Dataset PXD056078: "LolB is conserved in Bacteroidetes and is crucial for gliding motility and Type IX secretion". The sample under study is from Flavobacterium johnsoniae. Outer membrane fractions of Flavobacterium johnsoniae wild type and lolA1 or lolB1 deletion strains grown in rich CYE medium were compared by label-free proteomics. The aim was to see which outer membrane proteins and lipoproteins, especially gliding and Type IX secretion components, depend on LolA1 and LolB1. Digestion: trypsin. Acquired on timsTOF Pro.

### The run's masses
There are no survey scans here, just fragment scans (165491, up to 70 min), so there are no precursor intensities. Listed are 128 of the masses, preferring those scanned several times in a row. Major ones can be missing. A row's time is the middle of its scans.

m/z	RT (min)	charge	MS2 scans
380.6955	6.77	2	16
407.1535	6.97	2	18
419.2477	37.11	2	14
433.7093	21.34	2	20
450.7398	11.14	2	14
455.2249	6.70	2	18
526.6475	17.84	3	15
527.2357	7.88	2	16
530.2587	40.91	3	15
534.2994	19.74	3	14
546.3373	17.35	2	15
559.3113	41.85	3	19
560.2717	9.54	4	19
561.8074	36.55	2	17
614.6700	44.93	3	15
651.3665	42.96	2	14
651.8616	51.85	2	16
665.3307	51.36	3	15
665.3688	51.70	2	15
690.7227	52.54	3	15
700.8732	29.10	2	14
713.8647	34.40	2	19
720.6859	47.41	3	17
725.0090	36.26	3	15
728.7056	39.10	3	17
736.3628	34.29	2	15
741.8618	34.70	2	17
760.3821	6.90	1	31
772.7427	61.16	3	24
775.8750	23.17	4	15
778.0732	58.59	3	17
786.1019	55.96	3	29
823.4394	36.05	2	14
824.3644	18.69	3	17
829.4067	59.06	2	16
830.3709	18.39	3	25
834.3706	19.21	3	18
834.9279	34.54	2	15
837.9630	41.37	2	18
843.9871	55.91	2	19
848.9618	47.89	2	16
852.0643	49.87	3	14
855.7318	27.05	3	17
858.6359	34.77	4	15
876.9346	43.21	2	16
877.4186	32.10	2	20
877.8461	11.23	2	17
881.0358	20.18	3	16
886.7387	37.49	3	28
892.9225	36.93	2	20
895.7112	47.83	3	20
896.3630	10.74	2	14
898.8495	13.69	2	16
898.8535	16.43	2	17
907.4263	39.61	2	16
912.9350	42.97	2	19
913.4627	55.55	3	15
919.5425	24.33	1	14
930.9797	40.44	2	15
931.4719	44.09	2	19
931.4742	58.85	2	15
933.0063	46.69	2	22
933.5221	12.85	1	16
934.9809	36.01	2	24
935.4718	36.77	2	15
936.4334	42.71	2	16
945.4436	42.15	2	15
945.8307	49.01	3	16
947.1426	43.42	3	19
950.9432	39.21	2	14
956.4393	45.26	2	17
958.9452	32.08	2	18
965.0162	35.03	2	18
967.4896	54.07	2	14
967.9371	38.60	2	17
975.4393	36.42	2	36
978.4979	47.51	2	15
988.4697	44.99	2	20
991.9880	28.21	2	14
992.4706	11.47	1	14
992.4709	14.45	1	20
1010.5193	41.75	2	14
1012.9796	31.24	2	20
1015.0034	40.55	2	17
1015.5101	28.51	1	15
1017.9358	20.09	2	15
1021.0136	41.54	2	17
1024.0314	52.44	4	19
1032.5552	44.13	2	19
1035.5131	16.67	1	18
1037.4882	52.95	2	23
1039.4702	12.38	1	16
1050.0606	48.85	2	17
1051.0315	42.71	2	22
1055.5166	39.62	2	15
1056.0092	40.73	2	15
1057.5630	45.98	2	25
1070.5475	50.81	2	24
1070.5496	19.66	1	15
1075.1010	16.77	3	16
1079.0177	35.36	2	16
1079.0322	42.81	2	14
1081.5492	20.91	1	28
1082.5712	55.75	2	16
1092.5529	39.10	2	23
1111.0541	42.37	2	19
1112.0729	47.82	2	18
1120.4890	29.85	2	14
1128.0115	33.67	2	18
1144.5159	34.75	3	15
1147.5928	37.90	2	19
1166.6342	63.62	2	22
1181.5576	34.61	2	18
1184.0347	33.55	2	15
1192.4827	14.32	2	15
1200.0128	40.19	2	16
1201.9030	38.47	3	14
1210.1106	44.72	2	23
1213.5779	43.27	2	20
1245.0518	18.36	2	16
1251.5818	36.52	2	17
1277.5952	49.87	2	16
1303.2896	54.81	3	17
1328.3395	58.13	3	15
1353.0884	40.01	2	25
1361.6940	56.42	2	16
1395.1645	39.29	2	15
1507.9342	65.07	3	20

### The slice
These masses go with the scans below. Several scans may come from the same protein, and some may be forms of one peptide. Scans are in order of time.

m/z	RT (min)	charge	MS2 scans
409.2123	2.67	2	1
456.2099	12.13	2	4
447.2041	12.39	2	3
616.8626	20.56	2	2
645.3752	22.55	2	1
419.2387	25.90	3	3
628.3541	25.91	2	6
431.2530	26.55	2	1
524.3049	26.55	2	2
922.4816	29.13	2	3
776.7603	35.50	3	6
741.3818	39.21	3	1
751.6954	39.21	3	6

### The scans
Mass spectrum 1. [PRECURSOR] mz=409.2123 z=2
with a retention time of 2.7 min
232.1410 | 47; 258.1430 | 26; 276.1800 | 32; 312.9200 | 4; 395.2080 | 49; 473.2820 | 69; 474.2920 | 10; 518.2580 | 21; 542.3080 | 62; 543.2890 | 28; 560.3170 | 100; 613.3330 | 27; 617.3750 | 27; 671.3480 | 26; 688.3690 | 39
Annotation: y2 (232.1410); y4 (473.2820); y5-H2O (542.3080); y5-NH3 (543.2890); y5 (560.3170); y6-NH3 (671.3480); y6 (688.3690)
Peptide: EQSLQGR
Est. probability: 0.75
Close rivals: EQSIQGR 0.15
The sequence fits with Ile and with Leu.
From: TonB-linked outer membrane protein, SusC/RagA family (SAMN05444388_101374, A0A1M5GE35)

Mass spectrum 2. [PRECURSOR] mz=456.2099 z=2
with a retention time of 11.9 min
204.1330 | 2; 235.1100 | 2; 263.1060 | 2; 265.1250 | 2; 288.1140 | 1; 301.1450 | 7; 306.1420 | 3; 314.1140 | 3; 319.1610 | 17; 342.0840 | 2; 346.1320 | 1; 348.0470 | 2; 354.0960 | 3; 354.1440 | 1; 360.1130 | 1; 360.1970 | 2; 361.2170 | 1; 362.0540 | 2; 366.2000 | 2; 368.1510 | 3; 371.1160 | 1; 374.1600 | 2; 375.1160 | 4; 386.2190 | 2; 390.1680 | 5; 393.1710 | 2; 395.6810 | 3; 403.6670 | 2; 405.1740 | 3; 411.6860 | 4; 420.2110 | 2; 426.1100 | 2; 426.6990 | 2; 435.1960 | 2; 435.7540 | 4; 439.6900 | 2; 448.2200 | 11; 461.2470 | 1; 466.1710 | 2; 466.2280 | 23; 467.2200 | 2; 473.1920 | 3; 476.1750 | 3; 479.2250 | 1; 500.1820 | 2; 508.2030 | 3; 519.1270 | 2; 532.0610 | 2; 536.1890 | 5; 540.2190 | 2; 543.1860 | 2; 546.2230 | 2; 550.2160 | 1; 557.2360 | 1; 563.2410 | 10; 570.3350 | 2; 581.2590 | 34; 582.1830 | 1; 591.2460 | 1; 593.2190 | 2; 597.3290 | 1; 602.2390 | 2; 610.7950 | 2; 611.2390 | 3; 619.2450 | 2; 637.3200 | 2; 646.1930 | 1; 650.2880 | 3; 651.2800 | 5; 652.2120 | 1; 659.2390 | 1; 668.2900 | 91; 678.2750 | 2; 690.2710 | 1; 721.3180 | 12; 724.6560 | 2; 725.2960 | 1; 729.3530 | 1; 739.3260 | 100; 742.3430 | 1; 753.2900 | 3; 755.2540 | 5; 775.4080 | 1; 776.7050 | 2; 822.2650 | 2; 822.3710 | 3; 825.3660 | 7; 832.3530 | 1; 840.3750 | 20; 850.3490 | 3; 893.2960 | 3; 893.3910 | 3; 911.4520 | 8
Annotation: y2 (204.1330); y3 (319.1610); y8-H2O++ (411.6860); y4-H2O (448.2200); y4 (466.2280); y5-H2O (563.2410); y5 (581.2590); y6 (668.2900); b7-H2O (690.2710); y7-H2O (721.3180); y7 (739.3260); y8-H2O (822.3710); y8 (840.3750)
Peptide: ATASDFDGK
Est. probability: 0.99
From: TonB-linked outer membrane protein, SusC/RagA family (SAMN05444388_101374, A0A1M5GE35)

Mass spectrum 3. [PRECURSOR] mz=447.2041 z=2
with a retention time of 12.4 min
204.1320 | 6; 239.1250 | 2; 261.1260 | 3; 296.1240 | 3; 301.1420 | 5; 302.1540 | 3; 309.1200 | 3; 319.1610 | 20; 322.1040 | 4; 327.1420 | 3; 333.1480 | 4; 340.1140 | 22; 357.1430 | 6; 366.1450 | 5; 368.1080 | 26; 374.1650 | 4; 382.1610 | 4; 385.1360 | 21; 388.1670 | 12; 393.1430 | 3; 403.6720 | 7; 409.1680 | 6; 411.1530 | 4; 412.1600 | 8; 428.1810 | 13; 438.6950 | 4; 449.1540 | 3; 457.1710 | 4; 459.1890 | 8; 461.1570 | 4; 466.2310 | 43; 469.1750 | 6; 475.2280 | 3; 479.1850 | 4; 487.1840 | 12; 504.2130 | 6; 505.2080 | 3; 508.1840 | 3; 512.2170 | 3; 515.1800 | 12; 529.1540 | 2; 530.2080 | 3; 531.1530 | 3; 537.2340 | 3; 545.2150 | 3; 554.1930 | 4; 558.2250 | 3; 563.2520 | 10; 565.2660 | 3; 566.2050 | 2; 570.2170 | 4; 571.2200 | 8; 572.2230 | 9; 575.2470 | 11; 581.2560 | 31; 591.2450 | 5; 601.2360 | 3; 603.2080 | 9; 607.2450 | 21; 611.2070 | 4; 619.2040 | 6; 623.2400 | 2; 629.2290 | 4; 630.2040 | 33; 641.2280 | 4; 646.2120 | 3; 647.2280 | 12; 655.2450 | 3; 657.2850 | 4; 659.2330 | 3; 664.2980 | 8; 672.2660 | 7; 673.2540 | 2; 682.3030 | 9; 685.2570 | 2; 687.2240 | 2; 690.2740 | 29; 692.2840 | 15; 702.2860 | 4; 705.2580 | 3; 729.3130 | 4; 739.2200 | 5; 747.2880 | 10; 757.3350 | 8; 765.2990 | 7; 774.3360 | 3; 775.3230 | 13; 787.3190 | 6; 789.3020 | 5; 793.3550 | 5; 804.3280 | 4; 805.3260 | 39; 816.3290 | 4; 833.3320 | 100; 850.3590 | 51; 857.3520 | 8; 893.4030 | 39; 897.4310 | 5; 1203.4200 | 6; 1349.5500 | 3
Annotation: y2 (204.1320); y3 (319.1610); int. T(-h2o)ASD (357.1430); b5 (428.1810); parent-NH3++ (438.6950); y4 (466.2310); y5-H2O (563.2520); b6 (575.2470); y5 (581.2560); b7-H2O (672.2660); b7 (690.2740); b8 (747.2880); y8-NH3 (805.3260); parent (893.4030)
Peptide: AT(-h2o)ASDFDGK
Est. probability: 0.50
Close rivals: ATAS(-h2o)DFDGK 0.35
The site of the modification is ambiguous.
From: TonB-linked outer membrane protein, SusC/RagA family (SAMN05444388_101374, A0A1M5GE35)

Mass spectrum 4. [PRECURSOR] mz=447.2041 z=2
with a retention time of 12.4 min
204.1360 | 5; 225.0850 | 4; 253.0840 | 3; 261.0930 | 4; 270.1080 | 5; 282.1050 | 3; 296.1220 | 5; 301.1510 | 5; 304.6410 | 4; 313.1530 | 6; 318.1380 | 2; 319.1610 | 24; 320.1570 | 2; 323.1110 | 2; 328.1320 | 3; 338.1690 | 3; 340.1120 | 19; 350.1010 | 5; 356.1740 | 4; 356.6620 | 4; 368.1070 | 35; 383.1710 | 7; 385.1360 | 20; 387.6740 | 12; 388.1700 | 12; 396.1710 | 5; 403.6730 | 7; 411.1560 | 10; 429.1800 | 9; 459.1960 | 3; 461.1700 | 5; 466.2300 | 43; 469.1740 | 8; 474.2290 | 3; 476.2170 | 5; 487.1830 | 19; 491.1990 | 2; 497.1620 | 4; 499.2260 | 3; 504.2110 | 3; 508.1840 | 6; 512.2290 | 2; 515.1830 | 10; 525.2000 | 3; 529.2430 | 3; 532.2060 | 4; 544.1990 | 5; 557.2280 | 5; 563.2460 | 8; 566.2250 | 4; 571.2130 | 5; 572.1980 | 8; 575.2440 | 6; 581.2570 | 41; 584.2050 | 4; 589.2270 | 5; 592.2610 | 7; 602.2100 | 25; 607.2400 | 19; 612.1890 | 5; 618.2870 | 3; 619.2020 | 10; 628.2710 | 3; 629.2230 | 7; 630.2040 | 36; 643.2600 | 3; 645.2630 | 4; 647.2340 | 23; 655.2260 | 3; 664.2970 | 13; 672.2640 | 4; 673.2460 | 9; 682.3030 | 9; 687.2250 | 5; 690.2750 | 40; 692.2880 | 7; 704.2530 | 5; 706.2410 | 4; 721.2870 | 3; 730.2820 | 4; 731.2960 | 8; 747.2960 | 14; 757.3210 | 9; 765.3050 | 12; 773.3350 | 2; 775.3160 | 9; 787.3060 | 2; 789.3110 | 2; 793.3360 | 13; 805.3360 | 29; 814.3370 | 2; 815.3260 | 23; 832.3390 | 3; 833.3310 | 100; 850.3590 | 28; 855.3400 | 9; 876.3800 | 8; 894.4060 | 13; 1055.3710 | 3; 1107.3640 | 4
Annotation: y2 (204.1360); y3-H2O (301.1510); b4 (313.1530); y3 (319.1610); y4 (466.2300); y5-H2O (563.2460); b6 (575.2440); y5 (581.2570); b7-H2O (672.2640); b7 (690.2750); b8 (747.2960); y8-NH3 (805.3360)
Peptide: AT(-h2o)ASDFDGK
Est. probability: 0.45
Close rivals: ATAS(-h2o)DFDGK 0.35
The site of the modification is ambiguous.
From: TonB-linked outer membrane protein, SusC/RagA family (SAMN05444388_101374, A0A1M5GE35)

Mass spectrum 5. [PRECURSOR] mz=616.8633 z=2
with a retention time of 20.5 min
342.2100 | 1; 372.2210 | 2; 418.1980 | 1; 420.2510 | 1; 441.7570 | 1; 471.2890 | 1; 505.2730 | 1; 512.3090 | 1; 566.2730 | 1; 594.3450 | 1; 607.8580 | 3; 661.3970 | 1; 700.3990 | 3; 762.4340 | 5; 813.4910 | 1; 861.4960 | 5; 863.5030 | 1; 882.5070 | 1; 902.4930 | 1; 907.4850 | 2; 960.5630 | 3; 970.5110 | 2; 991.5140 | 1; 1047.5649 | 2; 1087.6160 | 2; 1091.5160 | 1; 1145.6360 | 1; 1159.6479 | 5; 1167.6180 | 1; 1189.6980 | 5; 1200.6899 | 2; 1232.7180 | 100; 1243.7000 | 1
Annotation: b3 (372.2210); y4 (420.2510); b9-H2O++ (441.7570); b4 (471.2890); parent-H2O++ (607.8580); y7 (661.3970); b7 (700.3990); y8 (762.4340); b8 (813.4910); y9 (861.4960); b9-H2O (882.5070); y10 (960.5630); b10-NH3 (970.5110); parent (1232.7180)
Peptide: K(cam)SVVTGAISSVK
Est. probability: 0.70
From: TonB-linked outer membrane protein, SusC/RagA family (SAMN05444388_101374, A0A1M5GE35), if the peptide is right

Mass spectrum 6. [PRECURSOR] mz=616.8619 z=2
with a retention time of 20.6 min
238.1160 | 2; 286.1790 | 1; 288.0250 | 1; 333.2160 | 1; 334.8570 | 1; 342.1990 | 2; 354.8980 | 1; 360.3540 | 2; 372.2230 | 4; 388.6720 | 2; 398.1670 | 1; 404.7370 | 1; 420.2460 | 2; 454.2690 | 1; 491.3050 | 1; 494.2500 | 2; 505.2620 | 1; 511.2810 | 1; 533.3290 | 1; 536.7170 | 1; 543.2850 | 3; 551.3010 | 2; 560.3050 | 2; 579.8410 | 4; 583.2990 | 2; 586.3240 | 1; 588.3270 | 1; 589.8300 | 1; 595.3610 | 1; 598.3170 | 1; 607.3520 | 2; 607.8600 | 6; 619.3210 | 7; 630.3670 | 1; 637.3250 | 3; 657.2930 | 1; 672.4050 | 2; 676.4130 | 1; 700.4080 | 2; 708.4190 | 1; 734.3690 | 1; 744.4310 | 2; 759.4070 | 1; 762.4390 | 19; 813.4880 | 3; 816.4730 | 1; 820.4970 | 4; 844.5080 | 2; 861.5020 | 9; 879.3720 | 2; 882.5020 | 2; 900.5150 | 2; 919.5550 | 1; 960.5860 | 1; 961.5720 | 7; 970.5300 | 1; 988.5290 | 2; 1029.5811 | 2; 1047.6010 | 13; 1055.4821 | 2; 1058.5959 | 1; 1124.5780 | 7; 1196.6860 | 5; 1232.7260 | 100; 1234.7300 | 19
Annotation: int. SVV (286.1790); y3 (333.2160); b3 (372.2230); y4 (420.2460); b4-NH3 (454.2690); y5 (533.3290); parent-H2O++ (607.8600); a7 (672.4050); b7 (700.4080); y8-H2O (744.4310); y8 (762.4390); b8 (813.4880); y9 (861.5020); b9-H2O (882.5020); b9 (900.5150); y10 (960.5860); b10-NH3 (970.5300); y11-H2O (1029.5811); y11 (1047.6010); parent (1232.7260)
Peptide: K(cam)SVVTGAISSVK
Est. probability: 0.80
Close rivals: (cam)-KSVVTGAISSVK 0.10
The site of the modification is ambiguous.
From: TonB-linked outer membrane protein, SusC/RagA family (SAMN05444388_101374, A0A1M5GE35)

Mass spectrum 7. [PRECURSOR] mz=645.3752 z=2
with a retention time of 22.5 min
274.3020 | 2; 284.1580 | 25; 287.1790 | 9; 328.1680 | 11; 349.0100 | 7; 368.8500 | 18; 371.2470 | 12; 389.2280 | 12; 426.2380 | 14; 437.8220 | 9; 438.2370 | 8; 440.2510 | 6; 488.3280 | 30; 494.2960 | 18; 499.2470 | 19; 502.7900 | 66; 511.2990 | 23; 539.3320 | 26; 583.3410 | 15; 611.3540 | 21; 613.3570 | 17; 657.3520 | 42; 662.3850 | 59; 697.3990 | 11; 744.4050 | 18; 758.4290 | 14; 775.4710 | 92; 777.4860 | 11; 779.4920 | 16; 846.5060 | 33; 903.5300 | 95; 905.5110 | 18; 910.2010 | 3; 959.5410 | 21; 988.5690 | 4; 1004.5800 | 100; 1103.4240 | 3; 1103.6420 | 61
Annotation: b5-H2O (426.2380); y4 (488.3280); y10++ (502.7900); y6 (662.3850); b8-H2O (697.3990); y7 (775.4710); y8 (846.5060); y9 (903.5300); y10 (1004.5800); y11 (1103.6420)
Peptide: SVVTGAISSVK(cam)GK
Est. probability: 0.65
Close rivals: SVVTGAISSVKGK(cam) 0.05
The site of the modification is ambiguous.
From: TonB-linked outer membrane protein, SusC/RagA family (SAMN05444388_101374, A0A1M5GE35), if the peptide is right

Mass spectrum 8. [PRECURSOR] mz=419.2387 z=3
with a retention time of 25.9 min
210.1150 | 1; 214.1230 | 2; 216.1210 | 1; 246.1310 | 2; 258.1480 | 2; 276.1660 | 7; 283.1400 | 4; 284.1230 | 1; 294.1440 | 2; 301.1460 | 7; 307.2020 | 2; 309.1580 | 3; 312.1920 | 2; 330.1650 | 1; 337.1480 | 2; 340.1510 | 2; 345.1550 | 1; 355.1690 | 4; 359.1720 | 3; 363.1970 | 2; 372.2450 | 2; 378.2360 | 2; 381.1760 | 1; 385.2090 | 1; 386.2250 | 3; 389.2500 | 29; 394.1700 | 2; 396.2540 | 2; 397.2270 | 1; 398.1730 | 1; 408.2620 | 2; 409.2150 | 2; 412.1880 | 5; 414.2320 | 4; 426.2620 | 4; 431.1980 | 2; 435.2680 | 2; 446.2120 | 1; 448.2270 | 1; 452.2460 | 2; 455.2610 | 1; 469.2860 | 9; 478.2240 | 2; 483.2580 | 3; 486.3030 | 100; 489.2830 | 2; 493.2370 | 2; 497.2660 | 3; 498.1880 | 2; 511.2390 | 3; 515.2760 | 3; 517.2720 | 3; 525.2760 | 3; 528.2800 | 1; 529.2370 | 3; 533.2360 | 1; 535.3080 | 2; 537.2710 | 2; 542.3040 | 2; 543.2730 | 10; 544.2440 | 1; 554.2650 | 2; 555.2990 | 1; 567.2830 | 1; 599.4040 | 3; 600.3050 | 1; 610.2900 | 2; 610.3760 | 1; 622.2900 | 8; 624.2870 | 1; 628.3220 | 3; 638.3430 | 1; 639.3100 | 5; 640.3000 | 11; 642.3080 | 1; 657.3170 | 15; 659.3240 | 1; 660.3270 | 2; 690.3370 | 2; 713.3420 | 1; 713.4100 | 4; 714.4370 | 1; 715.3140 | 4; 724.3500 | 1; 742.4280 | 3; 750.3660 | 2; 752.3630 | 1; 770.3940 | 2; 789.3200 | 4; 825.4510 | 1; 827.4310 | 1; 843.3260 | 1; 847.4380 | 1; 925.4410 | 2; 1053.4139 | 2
Annotation: y2 (276.1660); b3-H2O (283.1400); b3-NH3 (284.1230); b3 (301.1460); int. PIT (312.1920); y3 (389.2500); b4 (414.2320); y4-NH3 (469.2860); y4 (486.3030); a5 (515.2760); b5-H2O (525.2760); b5 (543.2730); b6-H2O (639.3100); b6-NH3 (640.3000); b6 (657.3170); b7 (770.3940); y7-NH3 (825.4510)
Peptide: GKDLENLPITR
Est. probability: 0.99
From: TonB-linked outer membrane protein, SusC/RagA family (SAMN05444388_101374, A0A1M5GE35)

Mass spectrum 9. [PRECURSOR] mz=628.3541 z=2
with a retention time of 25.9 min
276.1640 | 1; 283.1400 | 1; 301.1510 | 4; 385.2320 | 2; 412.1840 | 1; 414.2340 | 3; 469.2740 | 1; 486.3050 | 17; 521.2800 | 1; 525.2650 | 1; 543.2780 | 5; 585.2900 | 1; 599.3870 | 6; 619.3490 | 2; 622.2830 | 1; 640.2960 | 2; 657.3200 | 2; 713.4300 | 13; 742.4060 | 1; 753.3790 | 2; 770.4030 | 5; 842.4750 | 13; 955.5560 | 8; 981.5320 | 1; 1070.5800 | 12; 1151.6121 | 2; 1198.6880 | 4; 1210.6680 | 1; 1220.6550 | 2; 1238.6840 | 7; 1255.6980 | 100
Same neutral mass as scan 8, in a different charge state and at about the same time. The peaks in common include that scan's b3, b4, b5, b6, b7, y2 and y4.
Annotation: y2 (276.1640); b3-H2O (283.1400); b3 (301.1510); b4 (414.2340); y4-NH3 (469.2740); y4 (486.3050); b5-H2O (525.2650); b5 (543.2780); y5 (599.3870); parent-H2O++ (619.3490); b6-NH3 (640.2960); b6 (657.3200); y6 (713.4300); a7 (742.4060); b7-NH3 (753.3790); b7 (770.4030); y7 (842.4750); y8 (955.5560); y9 (1070.5800); y10 (1198.6880); parent (1255.6980)
Peptide: GKDLENLPITR
Est. probability: 0.99
From: TonB-linked outer membrane protein, SusC/RagA family (SAMN05444388_101374, A0A1M5GE35)

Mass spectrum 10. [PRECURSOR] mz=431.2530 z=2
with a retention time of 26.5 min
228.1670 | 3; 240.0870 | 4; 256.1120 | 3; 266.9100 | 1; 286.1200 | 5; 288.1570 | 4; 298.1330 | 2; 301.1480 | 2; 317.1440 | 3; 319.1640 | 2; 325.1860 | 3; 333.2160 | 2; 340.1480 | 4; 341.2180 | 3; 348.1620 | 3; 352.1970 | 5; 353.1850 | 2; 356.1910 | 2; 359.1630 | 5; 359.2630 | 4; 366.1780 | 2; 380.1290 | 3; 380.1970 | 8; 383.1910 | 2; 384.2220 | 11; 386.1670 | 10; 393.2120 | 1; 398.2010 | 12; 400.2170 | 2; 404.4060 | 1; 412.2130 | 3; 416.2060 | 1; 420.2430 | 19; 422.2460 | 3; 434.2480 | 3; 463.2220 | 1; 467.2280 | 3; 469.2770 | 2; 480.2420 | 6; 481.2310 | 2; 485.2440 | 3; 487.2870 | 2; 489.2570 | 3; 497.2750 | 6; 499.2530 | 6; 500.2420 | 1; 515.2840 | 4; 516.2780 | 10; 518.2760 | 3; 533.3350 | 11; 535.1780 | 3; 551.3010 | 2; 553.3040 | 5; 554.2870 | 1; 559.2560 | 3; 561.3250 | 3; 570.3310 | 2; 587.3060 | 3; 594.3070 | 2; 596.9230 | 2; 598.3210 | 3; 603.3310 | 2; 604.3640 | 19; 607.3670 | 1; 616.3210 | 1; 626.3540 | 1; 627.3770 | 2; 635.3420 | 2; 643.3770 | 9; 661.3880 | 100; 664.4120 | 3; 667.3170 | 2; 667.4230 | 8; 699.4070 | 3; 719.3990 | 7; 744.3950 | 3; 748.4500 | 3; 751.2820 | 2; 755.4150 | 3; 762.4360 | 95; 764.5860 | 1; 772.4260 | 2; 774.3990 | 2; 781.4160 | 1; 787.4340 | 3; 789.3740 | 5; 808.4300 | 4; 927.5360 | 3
Annotation: int. ISS (288.1570); y3 (333.2160); y4 (420.2430); parent-H2O++ (422.2460); y5 (533.3350); b7-H2O (598.3210); y6 (604.3640); b7 (616.3210); y7-H2O (643.3770); y7 (661.3880); y8 (762.4360)
Peptide: VTGAISSVK
Est. probability: 0.99
From: TonB-linked outer membrane protein, SusC/RagA family (SAMN05444388_101374, A0A1M5GE35)

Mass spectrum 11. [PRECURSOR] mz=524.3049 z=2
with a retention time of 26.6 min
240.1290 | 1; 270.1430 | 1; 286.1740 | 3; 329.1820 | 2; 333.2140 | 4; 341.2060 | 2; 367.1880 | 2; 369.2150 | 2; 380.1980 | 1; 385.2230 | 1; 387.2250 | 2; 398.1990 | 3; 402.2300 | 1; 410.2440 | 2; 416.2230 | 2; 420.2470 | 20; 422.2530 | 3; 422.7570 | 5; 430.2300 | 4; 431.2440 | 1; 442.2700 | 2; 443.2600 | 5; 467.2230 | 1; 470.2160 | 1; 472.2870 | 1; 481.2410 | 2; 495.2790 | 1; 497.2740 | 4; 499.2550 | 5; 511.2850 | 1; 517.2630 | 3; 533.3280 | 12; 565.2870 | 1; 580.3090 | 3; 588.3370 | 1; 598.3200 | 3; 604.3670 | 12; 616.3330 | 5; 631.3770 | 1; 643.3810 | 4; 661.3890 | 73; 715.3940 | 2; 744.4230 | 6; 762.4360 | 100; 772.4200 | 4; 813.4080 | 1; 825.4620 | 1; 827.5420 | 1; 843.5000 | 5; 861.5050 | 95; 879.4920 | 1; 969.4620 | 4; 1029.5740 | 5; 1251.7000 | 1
Relative to scan 10, the neutral mass is about 186.10 Da heavier. Shared peaks include scan 10's y3, y4, y5, y6, y7 and y8.
Annotation: b3 (286.1740); int. VTGA (329.1820); y3 (333.2140); b4-H2O (369.2150); b4 (387.2250); y4-H2O (402.2300); y4 (420.2470); y9-H2O++ (422.2530); b6-H2O (497.2740); y5 (533.3280); y6 (604.3670); y7-H2O (643.3810); y7 (661.3890); b8 (715.3940); y8-H2O (744.4230); y8 (762.4360); y9-H2O (843.5000); y9 (861.5050)
Peptide: SVVTGAISSVK
Est. probability: 0.99
From: TonB-linked outer membrane protein, SusC/RagA family (SAMN05444388_101374, A0A1M5GE35)

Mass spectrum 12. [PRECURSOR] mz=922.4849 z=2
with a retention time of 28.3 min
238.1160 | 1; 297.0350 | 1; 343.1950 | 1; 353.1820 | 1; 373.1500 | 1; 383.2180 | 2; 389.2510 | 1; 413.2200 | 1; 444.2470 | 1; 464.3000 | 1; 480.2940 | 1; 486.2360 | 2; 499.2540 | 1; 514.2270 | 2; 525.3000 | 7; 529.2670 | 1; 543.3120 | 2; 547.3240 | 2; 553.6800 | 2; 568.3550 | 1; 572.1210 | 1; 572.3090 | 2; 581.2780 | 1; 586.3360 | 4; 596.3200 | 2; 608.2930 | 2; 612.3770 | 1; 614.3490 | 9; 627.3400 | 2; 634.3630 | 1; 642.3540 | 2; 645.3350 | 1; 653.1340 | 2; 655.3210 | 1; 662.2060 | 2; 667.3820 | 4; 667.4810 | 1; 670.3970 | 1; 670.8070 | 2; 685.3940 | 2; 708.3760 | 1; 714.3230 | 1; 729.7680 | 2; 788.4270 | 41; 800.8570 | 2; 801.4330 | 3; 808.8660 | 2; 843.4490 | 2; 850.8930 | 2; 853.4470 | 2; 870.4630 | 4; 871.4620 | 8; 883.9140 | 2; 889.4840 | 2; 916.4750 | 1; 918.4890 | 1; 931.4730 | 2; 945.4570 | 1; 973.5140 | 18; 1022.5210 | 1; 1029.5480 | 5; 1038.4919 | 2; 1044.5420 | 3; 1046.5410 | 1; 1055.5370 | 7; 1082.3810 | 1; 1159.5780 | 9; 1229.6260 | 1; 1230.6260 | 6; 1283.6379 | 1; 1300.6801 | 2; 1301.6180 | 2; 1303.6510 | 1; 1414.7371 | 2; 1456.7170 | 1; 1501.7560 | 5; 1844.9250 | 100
Annotation: b4 (343.1950); y3 (389.2510); b6-H2O (525.3000); b6 (543.3120); y5 (547.3240); b7 (614.3490); y6 (634.3630); b8-H2O (667.3820); b8 (685.3940); y8 (788.4270); b10-H2O (853.4470); b10 (871.4620); y9 (916.4750); y10 (973.5140); y11 (1044.5420); y12 (1159.5780); y13 (1230.6260); y14-H2O (1283.6379); y15 (1414.7371); y16 (1501.7560)
Peptide: VSGVSIAAN(deam)AGQPGSASTIR
Est. probability: 0.99
From: TonB-linked outer membrane protein, SusC/RagA family (SAMN05444388_101374, A0A1M5GE35)

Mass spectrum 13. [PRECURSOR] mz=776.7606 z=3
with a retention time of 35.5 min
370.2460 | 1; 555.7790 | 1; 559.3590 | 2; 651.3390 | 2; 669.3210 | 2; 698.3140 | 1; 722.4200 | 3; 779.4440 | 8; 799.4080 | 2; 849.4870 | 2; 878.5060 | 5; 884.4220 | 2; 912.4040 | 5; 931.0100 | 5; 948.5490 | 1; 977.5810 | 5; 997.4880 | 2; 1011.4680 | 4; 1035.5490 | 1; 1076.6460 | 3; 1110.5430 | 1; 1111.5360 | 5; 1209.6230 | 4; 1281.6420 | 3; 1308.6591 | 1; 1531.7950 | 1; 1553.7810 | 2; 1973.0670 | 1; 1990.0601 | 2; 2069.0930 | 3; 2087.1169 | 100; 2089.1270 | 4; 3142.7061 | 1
Annotation: y5 (559.3590); int. PESQNL (669.3210); y6 (722.4200); y7 (779.4440); y8 (878.5060); y17++ (931.0100); y9 (977.5810); y19-NH3++ (1035.5490); y10 (1076.6460); b14-H2O (1531.7950); y18-NH3 (1973.0670); y18 (1990.0601); y19-H2O (2069.0930); y19 (2087.1169)
Peptide: LQPESQNLNEVVVVGYGVQKK
Est. probability: 0.90
From: TonB-linked outer membrane protein, SusC/RagA family (SAMN05444388_101374, A0A1M5GE35)

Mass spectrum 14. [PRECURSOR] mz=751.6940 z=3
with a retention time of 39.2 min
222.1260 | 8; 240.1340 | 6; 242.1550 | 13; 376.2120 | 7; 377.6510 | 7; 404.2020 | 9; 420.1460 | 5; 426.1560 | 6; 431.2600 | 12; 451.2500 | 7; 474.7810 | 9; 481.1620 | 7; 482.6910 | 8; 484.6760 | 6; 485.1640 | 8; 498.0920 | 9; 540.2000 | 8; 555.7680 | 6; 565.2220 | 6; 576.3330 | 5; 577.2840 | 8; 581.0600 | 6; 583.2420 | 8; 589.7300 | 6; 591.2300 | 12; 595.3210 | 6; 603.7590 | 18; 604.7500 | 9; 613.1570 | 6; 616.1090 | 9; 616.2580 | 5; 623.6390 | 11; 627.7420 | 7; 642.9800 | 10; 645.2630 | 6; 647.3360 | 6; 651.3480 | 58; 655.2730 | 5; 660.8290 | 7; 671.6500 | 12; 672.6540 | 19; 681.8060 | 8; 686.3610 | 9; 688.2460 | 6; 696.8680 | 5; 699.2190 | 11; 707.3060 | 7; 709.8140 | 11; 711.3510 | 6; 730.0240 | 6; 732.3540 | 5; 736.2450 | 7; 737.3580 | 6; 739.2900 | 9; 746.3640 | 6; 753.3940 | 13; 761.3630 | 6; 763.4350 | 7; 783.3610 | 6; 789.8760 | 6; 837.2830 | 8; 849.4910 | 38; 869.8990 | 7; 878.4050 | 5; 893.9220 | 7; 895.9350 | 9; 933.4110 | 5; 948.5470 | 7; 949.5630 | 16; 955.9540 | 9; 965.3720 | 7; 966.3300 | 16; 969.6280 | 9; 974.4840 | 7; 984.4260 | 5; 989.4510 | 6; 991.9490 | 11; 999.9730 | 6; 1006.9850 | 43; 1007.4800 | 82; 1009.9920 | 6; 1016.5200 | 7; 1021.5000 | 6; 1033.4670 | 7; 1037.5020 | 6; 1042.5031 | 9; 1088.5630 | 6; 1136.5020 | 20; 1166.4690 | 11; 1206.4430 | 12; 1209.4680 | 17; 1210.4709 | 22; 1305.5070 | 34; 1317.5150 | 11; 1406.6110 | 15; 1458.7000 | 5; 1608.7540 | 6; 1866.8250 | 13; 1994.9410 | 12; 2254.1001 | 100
Annotation: y4 (431.2600); y9++ (474.7810); y6 (651.3480); b6 (736.2450); y8 (849.4910); y9 (948.5470); b10 (1206.4430); b11 (1305.5070); y18-NH3 (1994.9410)
Peptide: LQPESQNLNEVVVVGYGVQK, carrying an iron(III) ion in place of three protons (+52.911 Da) at an undetermined site
Est. probability: 0.40
From: TonB-linked outer membrane protein, SusC/RagA family (SAMN05444388_101374, A0A1M5GE35), if the peptide is right

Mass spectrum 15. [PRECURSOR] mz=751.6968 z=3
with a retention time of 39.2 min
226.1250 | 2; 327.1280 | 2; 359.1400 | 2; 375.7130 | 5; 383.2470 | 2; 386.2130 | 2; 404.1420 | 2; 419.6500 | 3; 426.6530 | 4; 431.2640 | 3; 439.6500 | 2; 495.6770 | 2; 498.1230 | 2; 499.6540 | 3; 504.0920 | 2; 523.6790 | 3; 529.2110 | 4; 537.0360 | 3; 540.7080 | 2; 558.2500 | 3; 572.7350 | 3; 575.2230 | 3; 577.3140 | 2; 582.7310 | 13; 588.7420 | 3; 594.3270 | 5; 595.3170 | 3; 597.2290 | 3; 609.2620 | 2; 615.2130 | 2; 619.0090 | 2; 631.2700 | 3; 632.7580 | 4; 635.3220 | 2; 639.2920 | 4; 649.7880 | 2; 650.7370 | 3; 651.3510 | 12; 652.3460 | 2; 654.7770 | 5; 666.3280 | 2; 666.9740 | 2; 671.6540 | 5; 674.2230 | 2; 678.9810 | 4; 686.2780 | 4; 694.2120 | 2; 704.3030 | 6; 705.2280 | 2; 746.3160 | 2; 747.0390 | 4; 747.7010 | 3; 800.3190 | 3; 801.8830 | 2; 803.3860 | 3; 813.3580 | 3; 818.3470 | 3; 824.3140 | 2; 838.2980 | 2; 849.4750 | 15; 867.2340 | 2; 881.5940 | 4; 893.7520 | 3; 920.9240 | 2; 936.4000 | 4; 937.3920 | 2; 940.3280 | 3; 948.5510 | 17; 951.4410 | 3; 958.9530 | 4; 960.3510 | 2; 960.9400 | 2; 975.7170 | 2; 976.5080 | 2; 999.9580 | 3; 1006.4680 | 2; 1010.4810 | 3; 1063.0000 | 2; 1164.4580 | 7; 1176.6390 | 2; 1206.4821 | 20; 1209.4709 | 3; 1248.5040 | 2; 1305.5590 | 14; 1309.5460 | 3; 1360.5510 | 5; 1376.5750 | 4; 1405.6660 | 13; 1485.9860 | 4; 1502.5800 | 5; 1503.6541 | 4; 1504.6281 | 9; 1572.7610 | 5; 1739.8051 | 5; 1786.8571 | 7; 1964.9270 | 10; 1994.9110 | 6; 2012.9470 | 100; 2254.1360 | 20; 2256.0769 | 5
Annotation: y7++ (375.7130); y4 (431.2640); y5 (594.3270); y6 (651.3510); y8 (849.4750); y9 (948.5510); y18++ (1006.4680); y11 (1176.6390); b10 (1206.4821); b13 (1503.6541); y18-NH3 (1994.9110)
Peptide: LQPESQNLNEVVVVGYGVQK + an iron(III) ion in place of three protons (+52.911 Da) (site open)
Est. probability: 0.40
From: TonB-linked outer membrane protein, SusC/RagA family (SAMN05444388_101374, A0A1M5GE35), if the peptide is right

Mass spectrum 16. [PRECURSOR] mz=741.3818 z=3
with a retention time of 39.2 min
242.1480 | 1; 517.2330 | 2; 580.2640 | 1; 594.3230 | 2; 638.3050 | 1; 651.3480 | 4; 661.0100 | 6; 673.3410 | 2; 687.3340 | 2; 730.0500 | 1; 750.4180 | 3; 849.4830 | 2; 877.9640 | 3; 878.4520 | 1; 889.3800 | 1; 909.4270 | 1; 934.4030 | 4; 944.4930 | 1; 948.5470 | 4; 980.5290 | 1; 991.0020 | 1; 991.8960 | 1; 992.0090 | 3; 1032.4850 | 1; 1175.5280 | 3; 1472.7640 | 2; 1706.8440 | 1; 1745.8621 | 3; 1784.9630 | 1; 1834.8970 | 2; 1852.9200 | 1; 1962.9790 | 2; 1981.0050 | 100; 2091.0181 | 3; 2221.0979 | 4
Annotation: b2 (242.1480); y5 (594.3230); y6 (651.3480); y7 (750.4180); y8 (849.4830); y16++ (877.9640); y9 (948.5470); y18++ (991.0020); b10 (1175.5280); y18-H2O (1962.9790); y18 (1981.0050); y19-H2O (2091.0181)
Peptide: LQPESQNLNEVVVVGYGVQK plus a sodium ion in place of a proton (+21.982 Da), site not determined
Est. probability: 0.40
From: TonB-linked outer membrane protein, SusC/RagA family (SAMN05444388_101374, A0A1M5GE35), if the peptide is right

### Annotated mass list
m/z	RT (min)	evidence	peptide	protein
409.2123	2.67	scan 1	EQSLQGR (I or L uncertain)	TonB-linked outer membrane protein, SusC/RagA family (A0A1M5GE35)
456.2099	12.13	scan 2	ATASDFDGK	TonB-linked outer membrane protein, SusC/RagA family (A0A1M5GE35)
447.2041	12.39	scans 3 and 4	AT(-h2o)ASDFDGK (site uncertain)	TonB-linked outer membrane protein, SusC/RagA family (A0A1M5GE35)
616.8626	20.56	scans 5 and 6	K(cam)SVVTGAISSVK (site uncertain)	TonB-linked outer membrane protein, SusC/RagA family (A0A1M5GE35)
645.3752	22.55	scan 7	SVVTGAISSVK(cam)GK (uncertain)	TonB-linked outer membrane protein, SusC/RagA family (A0A1M5GE35), if the peptide is right
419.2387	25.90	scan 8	GKDLENLPITR	TonB-linked outer membrane protein, SusC/RagA family (A0A1M5GE35)
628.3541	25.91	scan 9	GKDLENLPITR	TonB-linked outer membrane protein, SusC/RagA family (A0A1M5GE35)
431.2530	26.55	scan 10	VTGAISSVK	TonB-linked outer membrane protein, SusC/RagA family (A0A1M5GE35)
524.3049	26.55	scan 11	SVVTGAISSVK	TonB-linked outer membrane protein, SusC/RagA family (A0A1M5GE35)
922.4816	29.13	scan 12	VSGVSIAAN(deam)AGQPGSASTIR	TonB-linked outer membrane protein, SusC/RagA family (A0A1M5GE35)
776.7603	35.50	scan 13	LQPESQNLNEVVVVGYGVQKK	TonB-linked outer membrane protein, SusC/RagA family (A0A1M5GE35)
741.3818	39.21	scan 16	LQPESQNLNEVVVVGYGVQK, carrying a sodium ion in place of a proton (+21.982 Da) at an undetermined site (only a guess)	TonB-linked outer membrane protein, SusC/RagA family (A0A1M5GE35), if the peptide is right
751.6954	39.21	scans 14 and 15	LQPESQNLNEVVVVGYGVQK plus an iron(III) ion in place of three protons (+52.911 Da), site not determined (only a guess)	TonB-linked outer membrane protein, SusC/RagA family (A0A1M5GE35), if the peptide is right

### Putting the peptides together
- Scans 1, 2, 3, 4, 6, 8, 9, 10, 11, 12 and 13: 8 peptides of TonB-linked outer membrane protein, SusC/RagA family (SAMN05444388_101374, A0A1M5GE35). These scans cover residues 52-60, 95-137 and 139-165 of its 1049 residues. Scans 5, 7, 14, 15 and 16 may belong here too.